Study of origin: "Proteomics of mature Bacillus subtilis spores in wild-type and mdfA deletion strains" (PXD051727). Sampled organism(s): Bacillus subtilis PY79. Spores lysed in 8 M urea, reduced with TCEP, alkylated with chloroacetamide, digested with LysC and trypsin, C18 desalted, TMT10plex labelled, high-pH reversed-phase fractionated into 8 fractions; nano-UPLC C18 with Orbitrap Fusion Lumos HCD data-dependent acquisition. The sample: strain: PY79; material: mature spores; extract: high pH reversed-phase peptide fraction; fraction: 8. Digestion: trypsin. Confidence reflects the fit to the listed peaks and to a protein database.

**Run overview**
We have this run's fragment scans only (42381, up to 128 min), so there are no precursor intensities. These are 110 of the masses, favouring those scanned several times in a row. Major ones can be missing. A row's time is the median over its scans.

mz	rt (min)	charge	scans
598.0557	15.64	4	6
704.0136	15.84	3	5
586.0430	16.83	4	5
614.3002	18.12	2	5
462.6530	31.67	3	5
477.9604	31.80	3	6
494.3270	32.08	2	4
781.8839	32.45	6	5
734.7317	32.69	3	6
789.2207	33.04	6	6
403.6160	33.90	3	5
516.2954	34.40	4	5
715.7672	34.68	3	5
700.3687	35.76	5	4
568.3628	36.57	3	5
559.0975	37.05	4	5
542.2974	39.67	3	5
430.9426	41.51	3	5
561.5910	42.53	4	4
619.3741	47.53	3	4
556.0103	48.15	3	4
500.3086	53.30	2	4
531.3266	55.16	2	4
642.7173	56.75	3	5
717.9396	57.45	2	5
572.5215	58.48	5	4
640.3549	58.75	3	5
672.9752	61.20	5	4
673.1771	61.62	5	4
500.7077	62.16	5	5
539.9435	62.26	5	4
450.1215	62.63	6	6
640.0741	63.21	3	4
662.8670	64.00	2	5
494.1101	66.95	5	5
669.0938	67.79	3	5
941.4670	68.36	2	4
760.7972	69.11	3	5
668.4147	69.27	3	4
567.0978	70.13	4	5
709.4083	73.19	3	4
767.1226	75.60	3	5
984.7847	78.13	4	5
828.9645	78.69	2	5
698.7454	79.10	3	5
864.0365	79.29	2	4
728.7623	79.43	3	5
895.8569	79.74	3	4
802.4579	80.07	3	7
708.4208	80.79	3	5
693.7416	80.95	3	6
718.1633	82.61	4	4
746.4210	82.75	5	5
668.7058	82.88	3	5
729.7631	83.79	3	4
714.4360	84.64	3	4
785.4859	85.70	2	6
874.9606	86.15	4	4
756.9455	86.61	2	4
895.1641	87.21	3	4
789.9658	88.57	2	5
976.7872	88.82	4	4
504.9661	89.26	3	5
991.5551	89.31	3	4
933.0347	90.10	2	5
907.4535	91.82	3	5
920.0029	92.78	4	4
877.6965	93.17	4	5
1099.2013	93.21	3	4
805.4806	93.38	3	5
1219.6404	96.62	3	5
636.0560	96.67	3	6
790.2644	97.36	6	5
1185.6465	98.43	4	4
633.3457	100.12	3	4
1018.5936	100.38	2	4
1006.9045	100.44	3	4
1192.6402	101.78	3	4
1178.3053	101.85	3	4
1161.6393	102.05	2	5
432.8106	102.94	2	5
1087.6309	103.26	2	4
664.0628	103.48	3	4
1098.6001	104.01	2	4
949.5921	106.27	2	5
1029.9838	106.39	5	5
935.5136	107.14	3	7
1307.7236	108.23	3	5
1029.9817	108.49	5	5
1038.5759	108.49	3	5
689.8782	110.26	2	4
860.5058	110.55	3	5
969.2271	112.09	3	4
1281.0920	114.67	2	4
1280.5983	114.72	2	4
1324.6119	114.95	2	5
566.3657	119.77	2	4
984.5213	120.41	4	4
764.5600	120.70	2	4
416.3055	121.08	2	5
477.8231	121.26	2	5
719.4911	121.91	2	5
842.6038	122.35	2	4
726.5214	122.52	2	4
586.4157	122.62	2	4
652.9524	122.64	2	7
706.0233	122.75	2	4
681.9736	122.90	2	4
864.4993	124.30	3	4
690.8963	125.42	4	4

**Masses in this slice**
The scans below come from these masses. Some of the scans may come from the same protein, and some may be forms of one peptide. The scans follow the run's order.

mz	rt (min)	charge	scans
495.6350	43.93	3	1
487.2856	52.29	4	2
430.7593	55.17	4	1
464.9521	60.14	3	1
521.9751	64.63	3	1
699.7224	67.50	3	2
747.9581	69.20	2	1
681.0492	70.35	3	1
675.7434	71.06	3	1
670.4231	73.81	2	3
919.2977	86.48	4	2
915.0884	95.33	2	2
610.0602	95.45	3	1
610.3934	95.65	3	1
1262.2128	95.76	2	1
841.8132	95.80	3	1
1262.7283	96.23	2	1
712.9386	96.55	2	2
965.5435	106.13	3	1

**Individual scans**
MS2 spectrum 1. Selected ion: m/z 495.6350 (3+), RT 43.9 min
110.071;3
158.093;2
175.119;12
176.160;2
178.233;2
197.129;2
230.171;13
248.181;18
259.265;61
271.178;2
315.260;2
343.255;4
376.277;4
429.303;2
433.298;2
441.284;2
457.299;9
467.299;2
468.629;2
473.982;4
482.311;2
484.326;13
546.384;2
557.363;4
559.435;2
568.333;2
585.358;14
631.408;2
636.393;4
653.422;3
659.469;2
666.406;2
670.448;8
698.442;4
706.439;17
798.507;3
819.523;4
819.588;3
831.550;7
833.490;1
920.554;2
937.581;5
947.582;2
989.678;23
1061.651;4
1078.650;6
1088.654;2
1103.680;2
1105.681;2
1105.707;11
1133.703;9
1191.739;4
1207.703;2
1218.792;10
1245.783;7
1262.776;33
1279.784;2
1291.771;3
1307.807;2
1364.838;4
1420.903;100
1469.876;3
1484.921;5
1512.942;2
Peak labels: 175.119 = y1, 484.326 = y4, 343.255 = b1, 457.299 = b2, 585.358 = b3, 698.442 = b4, 158.093 = y1-NH3, 271.178 = y2-NH3, 467.299 = y4-NH3, 1078.650 = y9-CH4SO, 568.333 = b3-NH3, 937.581 = b6-CH4SO, 1133.703 = b8-CH4SO, 315.260 = a1, 429.303 = a2, 557.363 = a3, 670.448 = a4, 230.171 = intact tag
Call: (tmt)-LNQIM(ox)RPVIR
Est. probability: 90%
Lower-ranked matches: none close
Protein: UPF0053 protein YugS (yugS, O05241)

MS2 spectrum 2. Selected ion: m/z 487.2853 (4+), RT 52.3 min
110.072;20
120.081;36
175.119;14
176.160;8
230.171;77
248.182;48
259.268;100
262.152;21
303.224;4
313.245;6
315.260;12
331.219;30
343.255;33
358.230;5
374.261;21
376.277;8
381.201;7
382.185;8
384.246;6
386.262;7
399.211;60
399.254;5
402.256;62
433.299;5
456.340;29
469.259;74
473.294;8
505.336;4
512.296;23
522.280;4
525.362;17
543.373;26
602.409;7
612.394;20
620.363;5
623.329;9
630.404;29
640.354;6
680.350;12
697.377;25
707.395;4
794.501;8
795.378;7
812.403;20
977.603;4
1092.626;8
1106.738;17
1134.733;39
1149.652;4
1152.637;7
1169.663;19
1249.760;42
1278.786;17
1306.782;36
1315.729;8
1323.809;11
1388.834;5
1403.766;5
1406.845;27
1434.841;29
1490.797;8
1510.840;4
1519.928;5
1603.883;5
Peak labels: 175.119 = y1, 262.152 = y2, 399.211 = y3, 512.296 = y4, 640.354 = y5, 697.377 = y6, 812.403 = y7, 1169.663 = y8, 1403.766 = y10, 1490.797 = y11, 1603.883 = y12, 343.255 = b1, 456.340 = b2, 543.373 = b3, 630.404 = b4, 1134.733 = b6, 1249.760 = b7, 1306.782 = b8, 1434.841 = b9, 381.201 = y3-H2O, 382.185 = y3-NH3, 623.329 = y5-NH3, 680.350 = y6-NH3, 795.378 = y7-NH3, 1152.637 = y8-NH3, 525.362 = b3-H2O, 612.394 = b4-H2O, 315.260 = a1, 602.409 = a4, 1106.738 = a6, 1278.786 = a8, 1406.845 = a9, 473.294 = K(tmt)N(deam) internal, 505.336 = FK(tmt) internal, 620.363 = FK(tmt)N(deam) internal, 707.395 = SFK(tmt)N(deam) internal, 110.072 = immonium H, 120.081 = immonium F, 230.171 = intact tag
Call: (tmt)-LLSSFK(tmt)N(deam)GQIHSR
Est. probability: 99%
Lower-ranked matches: none close
Protein: Putative chalcone synthase (bcsA, P54157)

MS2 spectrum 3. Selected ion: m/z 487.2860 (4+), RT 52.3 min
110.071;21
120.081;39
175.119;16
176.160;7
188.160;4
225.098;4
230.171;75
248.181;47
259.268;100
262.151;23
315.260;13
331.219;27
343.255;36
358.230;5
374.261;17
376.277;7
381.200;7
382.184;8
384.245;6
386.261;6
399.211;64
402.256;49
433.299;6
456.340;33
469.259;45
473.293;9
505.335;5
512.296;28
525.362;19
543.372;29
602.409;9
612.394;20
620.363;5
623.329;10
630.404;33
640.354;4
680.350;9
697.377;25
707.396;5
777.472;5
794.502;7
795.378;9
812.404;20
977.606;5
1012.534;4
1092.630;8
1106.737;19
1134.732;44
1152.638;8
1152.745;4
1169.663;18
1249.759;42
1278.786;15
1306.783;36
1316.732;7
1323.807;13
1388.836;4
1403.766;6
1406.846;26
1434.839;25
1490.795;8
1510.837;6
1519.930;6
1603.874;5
Same precursor as scan 2 and at about the same time. The peaks in common include scan 2's y4, y5, y6, y7, y8, y10, y11 and y12.
Peak labels: 175.119 = y1, 262.151 = y2, 399.211 = y3, 512.296 = y4, 640.354 = y5, 697.377 = y6, 812.404 = y7, 1169.663 = y8, 1316.732 = y9, 1403.766 = y10, 1490.795 = y11, 1603.874 = y12, 343.255 = b1, 456.340 = b2, 543.372 = b3, 630.404 = b4, 777.472 = b5, 1134.732 = b6, 1249.759 = b7, 1306.783 = b8, 1434.839 = b9, 381.200 = y3-H2O, 382.184 = y3-NH3, 623.329 = y5-NH3, 680.350 = y6-NH3, 795.378 = y7-NH3, 1152.638 = y8-NH3, 525.362 = b3-H2O, 612.394 = b4-H2O, 315.260 = a1, 602.409 = a4, 1106.737 = a6, 1278.786 = a8, 1406.846 = a9, 225.098 = HS internal, 473.293 = K(tmt)N(deam) internal, 505.335 = FK(tmt) internal, 620.363 = FK(tmt)N(deam) internal, 707.396 = SFK(tmt)N(deam) internal, 110.071 = immonium H, 120.081 = immonium F, 230.171 = intact tag
Call: (tmt)-LLSSFK(tmt)N(deam)GQIHSR
Est. probability: 99%
Lower-ranked matches: none close
Protein: Putative chalcone synthase (bcsA, P54157)

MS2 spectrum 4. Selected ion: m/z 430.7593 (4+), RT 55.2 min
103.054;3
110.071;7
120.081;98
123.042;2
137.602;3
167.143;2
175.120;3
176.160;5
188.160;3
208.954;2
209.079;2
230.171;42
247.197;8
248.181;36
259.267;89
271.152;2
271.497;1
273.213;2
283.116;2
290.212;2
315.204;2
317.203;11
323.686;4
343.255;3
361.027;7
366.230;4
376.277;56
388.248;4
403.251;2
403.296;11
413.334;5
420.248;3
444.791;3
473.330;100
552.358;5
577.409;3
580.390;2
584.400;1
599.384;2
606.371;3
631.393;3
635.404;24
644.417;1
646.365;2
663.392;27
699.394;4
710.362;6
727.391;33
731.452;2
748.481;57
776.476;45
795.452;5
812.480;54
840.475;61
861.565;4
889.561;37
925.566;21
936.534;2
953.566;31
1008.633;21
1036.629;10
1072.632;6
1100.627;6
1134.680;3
Peak labels: 376.277 = y1, 473.330 = y2, 727.391 = b4, 840.475 = b5, 953.566 = b6, 1100.627 = b7, 606.371 = b3-CH4SO, 663.392 = b4-CH4SO, 710.362 = b4-NH3, 776.476 = b5-CH4SO, 889.561 = b6-CH4SO, 936.534 = b6-NH3, 1036.629 = b7-CH4SO, 699.394 = a4, 812.480 = a5, 925.566 = a6, 1072.632 = a7, 110.071 = immonium H, 120.081 = immonium F, 230.171 = intact tag
Call: (tmt)-RM(ox)HGIIFFPK(tmt)
Est. probability: 98%
Lower-ranked matches: none close
Protein: Phenolic acid decarboxylase PadC (padC, O07006)

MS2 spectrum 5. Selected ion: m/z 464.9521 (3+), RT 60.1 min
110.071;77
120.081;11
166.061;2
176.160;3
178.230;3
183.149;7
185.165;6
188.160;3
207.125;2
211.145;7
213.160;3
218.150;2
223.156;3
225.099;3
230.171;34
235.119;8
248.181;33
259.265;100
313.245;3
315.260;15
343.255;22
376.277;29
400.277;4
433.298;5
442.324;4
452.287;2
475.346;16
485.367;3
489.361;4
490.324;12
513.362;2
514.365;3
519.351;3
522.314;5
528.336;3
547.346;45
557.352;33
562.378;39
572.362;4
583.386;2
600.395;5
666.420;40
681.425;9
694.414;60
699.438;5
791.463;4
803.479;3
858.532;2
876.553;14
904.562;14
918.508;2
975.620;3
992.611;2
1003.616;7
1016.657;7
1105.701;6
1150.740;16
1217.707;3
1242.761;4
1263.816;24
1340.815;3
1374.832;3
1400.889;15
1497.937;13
Peak labels: 376.277 = y1, 475.346 = y2, 562.378 = y3, 699.438 = y4, 343.255 = b1, 490.324 = b2, 547.346 = b3, 694.414 = b4, 918.508 = b6, 681.425 = y4-H2O, 315.260 = a1, 519.351 = a3, 666.420 = a4, 225.099 = HS internal, 110.071 = immonium H, 120.081 = immonium F, 230.171 = intact tag
Call: (tmt)-LFGFHSVK(tmt)
Est. probability: 99%
Lower-ranked matches: none close
Protein: UPF0053 protein YugS (yugS, O05241)

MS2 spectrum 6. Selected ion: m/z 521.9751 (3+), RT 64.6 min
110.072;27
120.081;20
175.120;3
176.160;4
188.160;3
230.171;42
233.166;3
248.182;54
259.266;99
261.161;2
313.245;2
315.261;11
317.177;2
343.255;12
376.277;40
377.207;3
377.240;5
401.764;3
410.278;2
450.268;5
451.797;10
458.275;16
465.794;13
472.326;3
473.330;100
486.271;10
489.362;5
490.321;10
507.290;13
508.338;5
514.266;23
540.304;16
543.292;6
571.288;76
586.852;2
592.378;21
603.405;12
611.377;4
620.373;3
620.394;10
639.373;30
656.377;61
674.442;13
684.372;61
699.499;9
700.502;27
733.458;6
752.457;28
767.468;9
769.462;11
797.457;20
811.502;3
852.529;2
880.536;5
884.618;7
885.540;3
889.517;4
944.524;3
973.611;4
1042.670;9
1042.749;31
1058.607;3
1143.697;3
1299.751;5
Against scan 4, the neutral mass is about 156.10 Da lighter. The peaks in common include that scan's y1 and y2. Shifted by that mass: that scan's b4 to 571.288 (b3 here), b5 to 684.372 (b4 here), b6 to 797.457 (b5 here), b7 to 944.524 (b6 here).
Peak labels: 376.277 = y1, 473.330 = y2, 620.394 = y3, 767.468 = y4, 377.207 = b1, 514.266 = b2, 571.288 = b3, 684.372 = b4, 797.457 = b5, 944.524 = b6, 450.268 = b2-CH4SO, 507.290 = b3-CH4SO, 620.373 = b4-CH4SO, 733.458 = b5-CH4SO, 486.271 = a2, 543.292 = a3, 656.377 = a4, 769.462 = a5, 110.072 = immonium H, 120.081 = immonium F, 230.171 = intact tag
Call: (tmt)-M(ox)HGIIFFPK(tmt)
Est. probability: 99%
Lower-ranked matches: none close
Protein: Phenolic acid decarboxylase PadC (padC, O07006)

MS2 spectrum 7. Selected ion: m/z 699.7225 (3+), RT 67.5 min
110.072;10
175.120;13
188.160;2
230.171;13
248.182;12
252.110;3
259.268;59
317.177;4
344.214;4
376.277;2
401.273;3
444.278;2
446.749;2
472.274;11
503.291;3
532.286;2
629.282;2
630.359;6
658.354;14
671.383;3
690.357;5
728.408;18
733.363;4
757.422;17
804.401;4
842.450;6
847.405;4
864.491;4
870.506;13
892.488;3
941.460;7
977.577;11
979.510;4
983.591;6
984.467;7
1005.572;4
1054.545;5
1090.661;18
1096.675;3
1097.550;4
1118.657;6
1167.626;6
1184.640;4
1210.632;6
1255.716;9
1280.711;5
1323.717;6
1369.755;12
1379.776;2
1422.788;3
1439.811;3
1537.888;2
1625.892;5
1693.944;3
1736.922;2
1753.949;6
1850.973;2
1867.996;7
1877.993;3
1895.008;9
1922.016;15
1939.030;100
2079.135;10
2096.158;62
Peak labels: 175.120 = y1, 317.177 = y5(2+), 979.510 = y8, 1753.949 = y15, 344.214 = b1, 892.488 = b6, 1005.572 = b7, 1118.657 = b8, 1736.922 = y15-NH3, 690.357 = b4-NH3, 230.171 = intact tag
Call: (tmt)-NLSYANLIQAFSRTNR
Est. probability: 45%
Lower-ranked matches: none close
Protein: Type I restriction enzyme endonuclease subunit (QL281_15885, A0AAQ3ETM8), if the peptide is right

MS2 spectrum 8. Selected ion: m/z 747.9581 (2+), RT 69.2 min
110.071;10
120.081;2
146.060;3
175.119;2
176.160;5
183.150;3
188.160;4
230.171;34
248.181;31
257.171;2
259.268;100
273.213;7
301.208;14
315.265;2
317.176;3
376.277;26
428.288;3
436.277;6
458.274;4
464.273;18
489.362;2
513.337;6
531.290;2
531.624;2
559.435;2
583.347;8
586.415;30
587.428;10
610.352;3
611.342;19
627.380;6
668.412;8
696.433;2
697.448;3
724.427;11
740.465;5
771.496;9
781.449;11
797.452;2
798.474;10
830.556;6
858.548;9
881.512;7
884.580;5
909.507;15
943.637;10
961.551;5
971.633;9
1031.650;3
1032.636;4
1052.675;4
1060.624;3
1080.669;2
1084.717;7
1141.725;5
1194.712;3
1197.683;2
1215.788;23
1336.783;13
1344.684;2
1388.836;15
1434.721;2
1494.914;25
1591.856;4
Peak labels: 376.277 = y1, 489.362 = y2, 586.415 = y3, 771.496 = y5, 884.580 = y6, 1031.650 = y7, 1194.712 = y8, 301.208 = b1, 464.273 = b2, 611.342 = b3, 724.427 = b4, 781.449 = b5, 909.507 = b6, 697.448 = y4-NH3, 273.213 = a1, 436.277 = a2, 583.347 = a3, 696.433 = a4, 881.512 = a6, 1494.914 = precursor, 120.081 = immonium F, 230.171 = intact tag
Call: (tmt)-AYFLGQPIK(tmt)
Est. probability: 99%
Lower-ranked matches: none close
Protein: UPF0053 protein YugS (yugS, O05241)

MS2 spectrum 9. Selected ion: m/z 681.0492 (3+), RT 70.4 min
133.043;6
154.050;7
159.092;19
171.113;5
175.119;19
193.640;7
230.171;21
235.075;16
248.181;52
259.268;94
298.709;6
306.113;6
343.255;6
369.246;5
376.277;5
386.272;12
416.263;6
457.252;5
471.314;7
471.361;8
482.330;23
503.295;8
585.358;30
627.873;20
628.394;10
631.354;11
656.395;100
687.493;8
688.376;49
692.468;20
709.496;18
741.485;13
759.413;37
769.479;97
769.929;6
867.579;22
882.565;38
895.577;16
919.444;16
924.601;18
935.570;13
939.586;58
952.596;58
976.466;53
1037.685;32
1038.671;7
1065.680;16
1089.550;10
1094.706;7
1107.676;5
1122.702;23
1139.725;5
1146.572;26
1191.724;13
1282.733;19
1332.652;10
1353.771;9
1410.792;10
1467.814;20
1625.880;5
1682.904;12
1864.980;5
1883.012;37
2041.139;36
Peak labels: 175.119 = y1, 416.263 = y4, 503.295 = y5, 631.354 = y7, 688.376 = y8, 759.413 = y9, 919.444 = y10, 976.466 = y11, 1089.550 = y12, 1146.572 = y13, 1332.652 = y14, 386.272 = b1, 193.640 = b1(2+), 298.709 = b3(2+), 709.496 = b4, 895.577 = b5, 952.596 = b6, 1065.680 = b7, 1122.702 = b8, 1282.733 = b9, 1353.771 = b10, 1410.792 = b11, 1467.814 = b12, 769.929 = b13(2+), 1625.880 = b14, 1682.904 = b15, 482.330 = b2-NH3, 692.468 = b4-NH3, 935.570 = b6-NH3, 471.361 = a2, 867.579 = a5, 924.601 = a6, 1037.685 = a7, 1094.706 = a8, 2041.139 = precursor, 171.113 = GL internal, 133.043 = immonium C(cam), 159.092 = immonium W, 230.171 = intact tag
Call: (tmt)-RIPIWGLGC(cam)AGGASGLAR
Est. probability: 99%
Lower-ranked matches: none close
Protein: Putative chalcone synthase (bcsA, P54157)

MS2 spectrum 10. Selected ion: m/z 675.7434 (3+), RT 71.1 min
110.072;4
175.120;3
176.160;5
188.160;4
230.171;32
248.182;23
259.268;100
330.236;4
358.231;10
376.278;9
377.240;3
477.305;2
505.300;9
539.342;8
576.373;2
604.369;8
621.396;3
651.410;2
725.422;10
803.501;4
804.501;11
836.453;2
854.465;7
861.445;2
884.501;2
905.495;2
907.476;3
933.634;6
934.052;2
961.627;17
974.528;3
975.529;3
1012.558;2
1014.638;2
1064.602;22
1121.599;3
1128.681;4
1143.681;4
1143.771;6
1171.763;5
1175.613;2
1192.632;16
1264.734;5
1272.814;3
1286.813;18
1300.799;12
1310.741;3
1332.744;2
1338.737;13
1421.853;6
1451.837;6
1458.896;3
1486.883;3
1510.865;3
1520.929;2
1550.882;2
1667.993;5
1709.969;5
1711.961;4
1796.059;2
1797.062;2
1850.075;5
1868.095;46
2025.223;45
Peak labels: 376.278 = y1, 539.342 = y2, 725.422 = y3, 854.465 = y4, 1064.602 = y6, 1421.853 = y7, 1520.929 = y8, 1667.993 = y9, 358.231 = b1, 505.300 = b2, 604.369 = b3, 961.627 = b4, 1171.763 = b6, 1300.799 = b7, 1486.883 = b8, 836.453 = y4-H2O, 330.236 = a1, 477.305 = a2, 576.373 = a3, 933.634 = a4, 1143.771 = a6, 1272.814 = a7, 1458.896 = a8, 2025.223 = precursor, 230.171 = intact tag
Call: (tmt)-QFVK(tmt)PIEWYK(tmt)
Est. probability: 99%
Lower-ranked matches: none close
Protein: Putative chalcone synthase (bcsA, P54157)

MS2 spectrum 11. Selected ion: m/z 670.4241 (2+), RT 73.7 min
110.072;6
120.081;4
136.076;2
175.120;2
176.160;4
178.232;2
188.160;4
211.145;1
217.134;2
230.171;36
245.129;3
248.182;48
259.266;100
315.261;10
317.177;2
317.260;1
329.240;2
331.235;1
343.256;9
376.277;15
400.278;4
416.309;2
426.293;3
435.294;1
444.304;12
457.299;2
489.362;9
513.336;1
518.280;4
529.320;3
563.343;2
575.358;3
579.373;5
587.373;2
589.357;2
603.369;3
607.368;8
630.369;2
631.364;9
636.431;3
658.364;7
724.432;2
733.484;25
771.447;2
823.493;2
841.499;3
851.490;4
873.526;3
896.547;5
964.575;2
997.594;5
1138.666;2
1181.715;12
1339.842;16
Peak labels: 376.277 = y1, 489.362 = y2, 636.431 = y3, 733.484 = y4, 896.547 = y5, 997.594 = y6, 343.256 = b1, 444.304 = b2, 607.368 = b3, 851.490 = b5, 964.575 = b6, 426.293 = b2-H2O, 589.357 = b3-H2O, 315.261 = a1, 416.309 = a2, 579.373 = a3, 823.493 = a5, 1339.842 = precursor, 120.081 = immonium F, 136.076 = immonium Y, 230.171 = intact tag
Call: (tmt)-ITYPFIK(tmt)
Est. probability: 99%
Lower-ranked matches: none close
Protein: UPF0053 protein YugS (yugS, O05241)

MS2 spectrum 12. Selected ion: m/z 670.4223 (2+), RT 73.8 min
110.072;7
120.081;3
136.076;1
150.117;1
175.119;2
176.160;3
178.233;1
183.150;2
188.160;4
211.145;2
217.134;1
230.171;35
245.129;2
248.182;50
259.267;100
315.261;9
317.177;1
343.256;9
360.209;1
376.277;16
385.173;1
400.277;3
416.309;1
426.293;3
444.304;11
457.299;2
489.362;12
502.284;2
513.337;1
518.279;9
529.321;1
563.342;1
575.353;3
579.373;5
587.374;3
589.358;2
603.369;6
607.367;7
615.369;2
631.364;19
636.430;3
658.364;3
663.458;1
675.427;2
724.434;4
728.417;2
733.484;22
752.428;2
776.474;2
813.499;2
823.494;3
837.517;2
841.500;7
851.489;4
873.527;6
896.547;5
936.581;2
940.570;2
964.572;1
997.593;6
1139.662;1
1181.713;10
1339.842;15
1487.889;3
Same precursor as scan 11 and at about the same time. The peaks in common include that scan's b5, b6, y1, y2, y3, y4, y5 and y6.
Peak labels: 376.277 = y1, 489.362 = y2, 636.430 = y3, 733.484 = y4, 896.547 = y5, 997.593 = y6, 343.256 = b1, 444.304 = b2, 607.367 = b3, 851.489 = b5, 964.572 = b6, 426.293 = b2-H2O, 589.358 = b3-H2O, 315.261 = a1, 416.309 = a2, 579.373 = a3, 823.494 = a5, 936.581 = a6, 1339.842 = precursor, 120.081 = immonium F, 136.076 = immonium Y, 230.171 = intact tag
Call: (tmt)-ITYPFIK(tmt)
Est. probability: 99%
Lower-ranked matches: none close
Protein: UPF0053 protein YugS (yugS, O05241)

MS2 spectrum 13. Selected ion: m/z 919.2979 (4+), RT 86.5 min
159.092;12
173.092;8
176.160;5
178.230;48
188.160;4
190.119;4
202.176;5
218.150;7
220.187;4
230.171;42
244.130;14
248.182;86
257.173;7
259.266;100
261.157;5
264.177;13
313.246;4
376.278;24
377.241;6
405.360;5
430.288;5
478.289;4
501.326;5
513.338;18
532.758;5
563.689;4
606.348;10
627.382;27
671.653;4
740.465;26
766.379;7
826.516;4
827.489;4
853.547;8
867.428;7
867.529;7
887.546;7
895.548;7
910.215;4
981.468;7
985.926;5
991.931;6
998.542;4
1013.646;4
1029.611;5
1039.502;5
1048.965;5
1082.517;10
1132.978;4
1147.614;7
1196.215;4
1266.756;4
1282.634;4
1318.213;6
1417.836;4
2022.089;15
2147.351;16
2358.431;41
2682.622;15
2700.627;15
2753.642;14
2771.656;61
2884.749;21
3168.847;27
Peak labels: none made
Call: no peptide assigned

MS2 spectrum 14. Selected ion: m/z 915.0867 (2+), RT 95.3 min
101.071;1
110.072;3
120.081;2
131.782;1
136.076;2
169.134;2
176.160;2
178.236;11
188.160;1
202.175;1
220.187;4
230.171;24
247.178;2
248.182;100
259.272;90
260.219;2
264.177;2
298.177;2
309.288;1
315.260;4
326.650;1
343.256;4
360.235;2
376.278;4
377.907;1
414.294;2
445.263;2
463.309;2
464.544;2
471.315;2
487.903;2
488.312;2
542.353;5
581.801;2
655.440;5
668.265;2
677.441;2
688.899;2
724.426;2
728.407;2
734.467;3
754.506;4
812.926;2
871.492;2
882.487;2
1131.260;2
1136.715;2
Peak labels: 376.278 = y1, 463.309 = y2, 677.441 = y4, 734.467 = y5, 343.256 = b1, 414.294 = b2, 471.315 = b3, 542.353 = b4, 655.440 = b5, 754.506 = b6, 315.260 = a1, 230.171 = intact tag
Call: (tmt)-IAGALVLNIGTLSK(tmt) at M+1
Est. probability: 90%
Lower-ranked matches: none close
Protein: Hydroxyethylthiazole kinase (thiM, P39593)

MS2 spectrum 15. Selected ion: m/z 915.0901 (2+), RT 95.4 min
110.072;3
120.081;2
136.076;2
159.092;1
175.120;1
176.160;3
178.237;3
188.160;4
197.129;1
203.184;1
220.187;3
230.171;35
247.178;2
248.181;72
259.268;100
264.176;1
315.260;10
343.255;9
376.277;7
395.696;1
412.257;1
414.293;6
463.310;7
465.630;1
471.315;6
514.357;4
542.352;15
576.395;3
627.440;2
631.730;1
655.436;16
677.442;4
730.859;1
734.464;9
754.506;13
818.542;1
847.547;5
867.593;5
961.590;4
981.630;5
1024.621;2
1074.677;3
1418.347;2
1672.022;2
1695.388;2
Peak labels: 376.277 = y1, 463.310 = y2, 576.395 = y3, 677.442 = y4, 734.464 = y5, 847.547 = y6, 961.590 = y7, 1074.677 = y8, 343.255 = b1, 414.293 = b2, 471.315 = b3, 542.352 = b4, 655.436 = b5, 754.506 = b6, 867.593 = b7, 981.630 = b8, 315.260 = a1, 514.357 = a4, 627.440 = a5, 230.171 = intact tag
Call: (tmt)-IAGALVLNIGTLSK(tmt) at M+1
Est. probability: 99%
Lower-ranked matches: none close
Protein: Hydroxyethylthiazole kinase (thiM, P39593)

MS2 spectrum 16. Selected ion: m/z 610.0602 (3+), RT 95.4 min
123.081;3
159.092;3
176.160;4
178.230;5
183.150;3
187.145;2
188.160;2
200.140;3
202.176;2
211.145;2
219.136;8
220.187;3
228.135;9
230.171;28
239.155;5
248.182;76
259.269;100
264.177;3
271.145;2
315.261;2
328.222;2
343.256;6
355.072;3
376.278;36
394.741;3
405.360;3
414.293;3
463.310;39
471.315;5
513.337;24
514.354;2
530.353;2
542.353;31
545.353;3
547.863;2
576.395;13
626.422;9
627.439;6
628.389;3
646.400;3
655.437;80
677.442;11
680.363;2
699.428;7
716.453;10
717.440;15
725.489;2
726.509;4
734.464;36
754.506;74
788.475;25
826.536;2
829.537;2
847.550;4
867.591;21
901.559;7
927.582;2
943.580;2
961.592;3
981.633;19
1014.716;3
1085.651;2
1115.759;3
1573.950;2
Peak labels: 376.278 = y1, 463.310 = y2, 576.395 = y3, 677.442 = y4, 734.464 = y5, 847.550 = y6, 961.592 = y7, 343.256 = b1, 414.293 = b2, 471.315 = b3, 542.353 = b4, 655.437 = b5, 754.506 = b6, 867.591 = b7, 981.633 = b8, 716.453 = y5-H2O, 717.440 = y5-NH3, 829.537 = y6-H2O, 943.580 = y7-H2O, 315.261 = a1, 514.354 = a4, 627.439 = a5, 726.509 = a6, 200.140 = LN-CO internal, 228.135 = LN internal, 230.171 = intact tag
Call: (tmt)-IAGALVLNIGTLSK(tmt)
Est. probability: 99%
Lower-ranked matches: none close
Protein: Hydroxyethylthiazole kinase (thiM, P39593)

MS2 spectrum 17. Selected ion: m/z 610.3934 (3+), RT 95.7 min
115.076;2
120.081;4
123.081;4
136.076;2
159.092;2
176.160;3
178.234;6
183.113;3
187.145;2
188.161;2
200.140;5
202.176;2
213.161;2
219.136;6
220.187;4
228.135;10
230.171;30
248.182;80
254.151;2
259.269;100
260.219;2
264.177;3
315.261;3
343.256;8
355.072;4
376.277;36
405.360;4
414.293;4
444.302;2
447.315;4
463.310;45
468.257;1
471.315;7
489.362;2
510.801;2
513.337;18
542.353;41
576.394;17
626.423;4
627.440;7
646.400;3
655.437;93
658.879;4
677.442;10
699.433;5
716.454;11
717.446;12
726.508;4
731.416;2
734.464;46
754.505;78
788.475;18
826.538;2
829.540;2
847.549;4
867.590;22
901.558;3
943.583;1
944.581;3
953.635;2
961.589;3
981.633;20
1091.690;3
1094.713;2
Peak labels: 376.277 = y1, 463.310 = y2, 576.394 = y3, 677.442 = y4, 734.464 = y5, 847.549 = y6, 961.589 = y7, 343.256 = b1, 414.293 = b2, 471.315 = b3, 542.353 = b4, 655.437 = b5, 754.505 = b6, 867.590 = b7, 981.633 = b8, 1094.713 = b9, 716.454 = y5-H2O, 829.540 = y6-H2O, 943.583 = y7-H2O, 699.433 = y12-NH3(2+), 315.261 = a1, 627.440 = a5, 726.508 = a6, 953.635 = a8, 200.140 = LN-CO internal, 213.161 = LV internal, 228.135 = LN internal, 230.171 = intact tag, 944.581 = y7-H2O isotope
Call: (tmt)-IAGALVLNIGTLSK(tmt) at M+1
Est. probability: 99%
Lower-ranked matches: none close
Protein: Hydroxyethylthiazole kinase (thiM, P39593)

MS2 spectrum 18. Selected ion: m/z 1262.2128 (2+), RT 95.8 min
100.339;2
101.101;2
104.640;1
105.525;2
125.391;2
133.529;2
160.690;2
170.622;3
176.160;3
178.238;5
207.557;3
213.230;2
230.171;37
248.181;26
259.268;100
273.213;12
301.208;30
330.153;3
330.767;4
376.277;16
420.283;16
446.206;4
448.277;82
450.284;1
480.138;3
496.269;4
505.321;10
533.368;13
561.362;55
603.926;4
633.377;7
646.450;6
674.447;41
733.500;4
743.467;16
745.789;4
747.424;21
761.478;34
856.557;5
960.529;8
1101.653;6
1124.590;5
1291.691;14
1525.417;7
Peak labels: 376.277 = y1, 505.321 = y2, 633.377 = y3, 747.424 = y4, 960.529 = y6, 1291.691 = y9, 301.208 = b1, 448.277 = b2, 561.362 = b3, 674.447 = b4, 761.478 = b5, 743.467 = b5-H2O, 856.557 = b6-H2O, 1101.653 = b9-H2O, 273.213 = a1, 420.283 = a2, 533.368 = a3, 646.450 = a4, 446.206 = PAYN internal, 230.171 = intact tag
Call: (tmt)-AFILSIGTSLPAYNVNQEK(tmt)
Est. probability: 99%
Lower-ranked matches: none close
Protein: Putative chalcone synthase (bcsA, P54157)

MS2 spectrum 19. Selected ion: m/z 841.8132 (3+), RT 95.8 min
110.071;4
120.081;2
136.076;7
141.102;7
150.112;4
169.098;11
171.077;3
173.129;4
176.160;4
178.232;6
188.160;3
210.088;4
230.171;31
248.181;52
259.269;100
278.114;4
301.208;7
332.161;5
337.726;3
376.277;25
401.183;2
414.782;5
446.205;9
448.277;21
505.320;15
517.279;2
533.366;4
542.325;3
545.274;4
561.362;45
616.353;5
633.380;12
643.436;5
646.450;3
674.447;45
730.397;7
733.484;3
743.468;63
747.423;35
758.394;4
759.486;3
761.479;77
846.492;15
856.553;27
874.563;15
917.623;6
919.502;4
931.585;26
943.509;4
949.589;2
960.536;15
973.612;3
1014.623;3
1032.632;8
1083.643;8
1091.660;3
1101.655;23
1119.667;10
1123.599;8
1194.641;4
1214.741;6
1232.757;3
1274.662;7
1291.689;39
The same neutral mass as scan 18, at another charge and at about the same time. Recurring here: that scan's b4, b5, y1, y2, y3, y4, y6 and y9.
Peak labels: 376.277 = y1, 505.320 = y2, 633.380 = y3, 747.423 = y4, 846.492 = y5, 960.536 = y6, 1123.599 = y7, 1194.641 = y8, 1291.689 = y9, 301.208 = b1, 448.277 = b2, 561.362 = b3, 674.447 = b4, 761.479 = b5, 874.563 = b6, 931.585 = b7, 1032.632 = b8, 1119.667 = b9, 1232.757 = b10, 616.353 = y3-NH3, 730.397 = y4-NH3, 943.509 = y6-NH3, 1274.662 = y9-NH3, 743.468 = b5-H2O, 856.553 = b6-H2O, 1014.623 = b8-H2O, 1101.655 = b9-H2O, 1214.741 = b10-H2O, 533.366 = a3, 646.450 = a4, 733.484 = a5, 141.102 = PA-CO internal, 169.098 = PA internal, 278.114 = YN internal, 332.161 = PAY internal, 446.205 = PAYN internal, 545.274 = PAYNV internal, 120.081 = immonium F, 136.076 = immonium Y, 230.171 = intact tag
Call: (tmt)-AFILSIGTSLPAYNVNQEK(tmt)
Est. probability: 99%
Lower-ranked matches: none close
Protein: Putative chalcone synthase (bcsA, P54157)

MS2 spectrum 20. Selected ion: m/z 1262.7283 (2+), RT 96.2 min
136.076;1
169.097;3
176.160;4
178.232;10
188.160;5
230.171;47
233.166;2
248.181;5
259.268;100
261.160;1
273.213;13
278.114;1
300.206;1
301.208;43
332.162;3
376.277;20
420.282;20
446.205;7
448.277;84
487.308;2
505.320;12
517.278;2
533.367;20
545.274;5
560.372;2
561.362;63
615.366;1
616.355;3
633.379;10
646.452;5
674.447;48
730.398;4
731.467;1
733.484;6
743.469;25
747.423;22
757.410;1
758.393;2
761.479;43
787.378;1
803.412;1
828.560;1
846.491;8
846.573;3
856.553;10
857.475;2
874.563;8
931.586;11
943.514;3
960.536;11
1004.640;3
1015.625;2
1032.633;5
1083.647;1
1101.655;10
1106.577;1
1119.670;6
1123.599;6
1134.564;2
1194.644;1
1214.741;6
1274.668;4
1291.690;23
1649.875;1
Peak labels: 376.277 = y1, 505.320 = y2, 633.379 = y3, 747.423 = y4, 846.491 = y5, 960.536 = y6, 1123.599 = y7, 1194.644 = y8, 1291.690 = y9, 1649.875 = y13, 301.208 = b1, 448.277 = b2, 561.362 = b3, 674.447 = b4, 761.479 = b5, 874.563 = b6, 931.586 = b7, 1032.633 = b8, 1119.670 = b9, 487.308 = y2-H2O, 615.366 = y3-H2O, 616.355 = y3-NH3, 730.398 = y4-NH3, 943.514 = y6-NH3, 1106.577 = y7-NH3, 1274.668 = y9-NH3, 743.469 = b5-H2O, 856.553 = b6-H2O, 1101.655 = b9-H2O, 1214.741 = b10-H2O, 273.213 = a1, 420.282 = a2, 533.367 = a3, 646.452 = a4, 733.484 = a5, 846.573 = a6, 1004.640 = a8, 169.097 = PA internal, 233.166 = FI-CO internal, 261.160 = FI internal, 278.114 = YN internal, 332.162 = PAY internal, 446.205 = PAYN internal, 545.274 = PAYNV internal, 136.076 = immonium Y, 230.171 = intact tag
Call: (tmt)-AFILSIGTSLPAYNVNQEK(tmt) at M+1
Est. probability: 90%
Lower-ranked matches: none close
Protein: Putative chalcone synthase (bcsA, P54157)

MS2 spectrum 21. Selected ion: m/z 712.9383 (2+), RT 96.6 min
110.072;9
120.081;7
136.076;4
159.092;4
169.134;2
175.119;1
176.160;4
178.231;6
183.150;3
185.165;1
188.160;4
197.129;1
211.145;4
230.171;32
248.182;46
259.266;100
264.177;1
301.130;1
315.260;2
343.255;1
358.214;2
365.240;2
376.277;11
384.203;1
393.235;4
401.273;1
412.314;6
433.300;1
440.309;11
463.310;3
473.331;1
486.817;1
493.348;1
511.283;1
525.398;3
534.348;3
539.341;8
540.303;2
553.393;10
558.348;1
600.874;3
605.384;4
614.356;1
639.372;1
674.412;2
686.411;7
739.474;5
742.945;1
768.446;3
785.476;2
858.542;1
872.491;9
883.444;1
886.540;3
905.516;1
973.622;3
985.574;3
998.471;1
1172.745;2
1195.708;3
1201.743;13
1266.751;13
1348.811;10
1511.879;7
Peak labels: 376.277 = y1, 539.341 = y2, 686.411 = y3, 872.491 = y4, 985.574 = y5, 440.309 = b2, 553.393 = b3, 739.474 = b4, 886.540 = b5, 412.314 = a2, 525.398 = a3, 858.542 = a5, 120.081 = immonium F, 136.076 = immonium Y, 159.092 = immonium W, 230.171 = intact tag
Call: (tmt)-PLIWFYK(tmt)
Est. probability: 98%
Lower-ranked matches: none close
Protein: UPF0053 protein YugS (yugS, O05241) (or a close relative)

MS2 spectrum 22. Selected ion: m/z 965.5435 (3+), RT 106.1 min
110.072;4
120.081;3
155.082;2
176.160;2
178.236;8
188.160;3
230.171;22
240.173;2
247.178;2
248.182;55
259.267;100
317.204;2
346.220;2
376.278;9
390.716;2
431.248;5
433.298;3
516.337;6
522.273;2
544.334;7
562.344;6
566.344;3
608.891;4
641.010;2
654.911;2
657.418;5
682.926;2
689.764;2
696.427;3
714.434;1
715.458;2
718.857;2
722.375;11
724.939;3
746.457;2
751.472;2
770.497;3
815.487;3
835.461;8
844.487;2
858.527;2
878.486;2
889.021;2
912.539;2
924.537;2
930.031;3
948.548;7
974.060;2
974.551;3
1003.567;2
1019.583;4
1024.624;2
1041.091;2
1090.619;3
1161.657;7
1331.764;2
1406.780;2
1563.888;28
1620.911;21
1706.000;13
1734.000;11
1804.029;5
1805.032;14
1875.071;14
Peak labels: 376.278 = y1, 562.344 = y3, 722.375 = y4, 835.461 = y5, 948.548 = y6, 1019.583 = y7, 1090.619 = y8, 1161.657 = y9, 1331.764 = y11, 544.334 = y3-H2O, 120.081 = immonium F, 230.171 = intact tag
Call: TK(tmt)SNLIGTSLFGDGIAAALLC(cam)GEK(tmt)
Est. probability: 90%
Lower-ranked matches: none close
Protein: Putative chalcone synthase (bcsA, P54157)

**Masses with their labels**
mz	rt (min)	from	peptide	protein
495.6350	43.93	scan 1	(tmt)-LNQIM(ox)RPVIR	yugS
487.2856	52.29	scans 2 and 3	(tmt)-LLSSFK(tmt)N(deam)GQIHSR	bcsA
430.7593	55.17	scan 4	(tmt)-RM(ox)HGIIFFPK(tmt)	padC
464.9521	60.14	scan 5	(tmt)-LFGFHSVK(tmt)	yugS
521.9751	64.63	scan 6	(tmt)-M(ox)HGIIFFPK(tmt)	padC
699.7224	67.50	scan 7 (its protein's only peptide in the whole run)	(tmt)-NLSYANLIQAFSRTNR (only a guess)	Type I restriction enzyme endonuclease subunit (A0AAQ3ETM8), if the peptide is right (rests on one peptide)
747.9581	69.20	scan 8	(tmt)-AYFLGQPIK(tmt)	yugS
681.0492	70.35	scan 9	(tmt)-RIPIWGLGC(cam)AGGASGLAR	bcsA
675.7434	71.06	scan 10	(tmt)-QFVK(tmt)PIEWYK(tmt)	bcsA
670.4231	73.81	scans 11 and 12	(tmt)-ITYPFIK(tmt)	yugS
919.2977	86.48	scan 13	unlabelled	-
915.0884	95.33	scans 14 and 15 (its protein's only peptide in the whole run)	(tmt)-IAGALVLNIGTLSK(tmt) at M+1	thiM (rests on one peptide)
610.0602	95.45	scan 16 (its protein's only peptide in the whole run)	(tmt)-IAGALVLNIGTLSK(tmt)	thiM (rests on one peptide)
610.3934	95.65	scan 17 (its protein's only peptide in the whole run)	(tmt)-IAGALVLNIGTLSK(tmt) at M+1	thiM (rests on one peptide)
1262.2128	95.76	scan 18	(tmt)-AFILSIGTSLPAYNVNQEK(tmt)	bcsA
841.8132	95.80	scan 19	(tmt)-AFILSIGTSLPAYNVNQEK(tmt)	bcsA
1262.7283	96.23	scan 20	(tmt)-AFILSIGTSLPAYNVNQEK(tmt) at M+1	bcsA
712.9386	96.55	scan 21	(tmt)-PLIWFYK(tmt)	yugS (or a close relative)
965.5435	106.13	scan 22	TK(tmt)SNLIGTSLFGDGIAAALLC(cam)GEK(tmt)	bcsA

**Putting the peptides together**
- Scans 1, 5, 8, 11, 12 and 21: 5 peptides of UPF0053 protein YugS (yugS, O05241). These scans cover residues 141-154, 166-173 and 272-290 of its 429 residues. 1 of the peptides could also come from a close relative.
- Scans 2, 3, 9, 10, 18, 19, 20 and 22: 5 peptides of Putative chalcone synthase (bcsA, P54157). These scans cover residues 2-20, 39-61, 136-153 and 184-207 of its 365 residues.
- Scans 4 and 6: 2 peptides of Phenolic acid decarboxylase PadC (padC, O07006). These scans cover residues 80-89 of its 161 residues.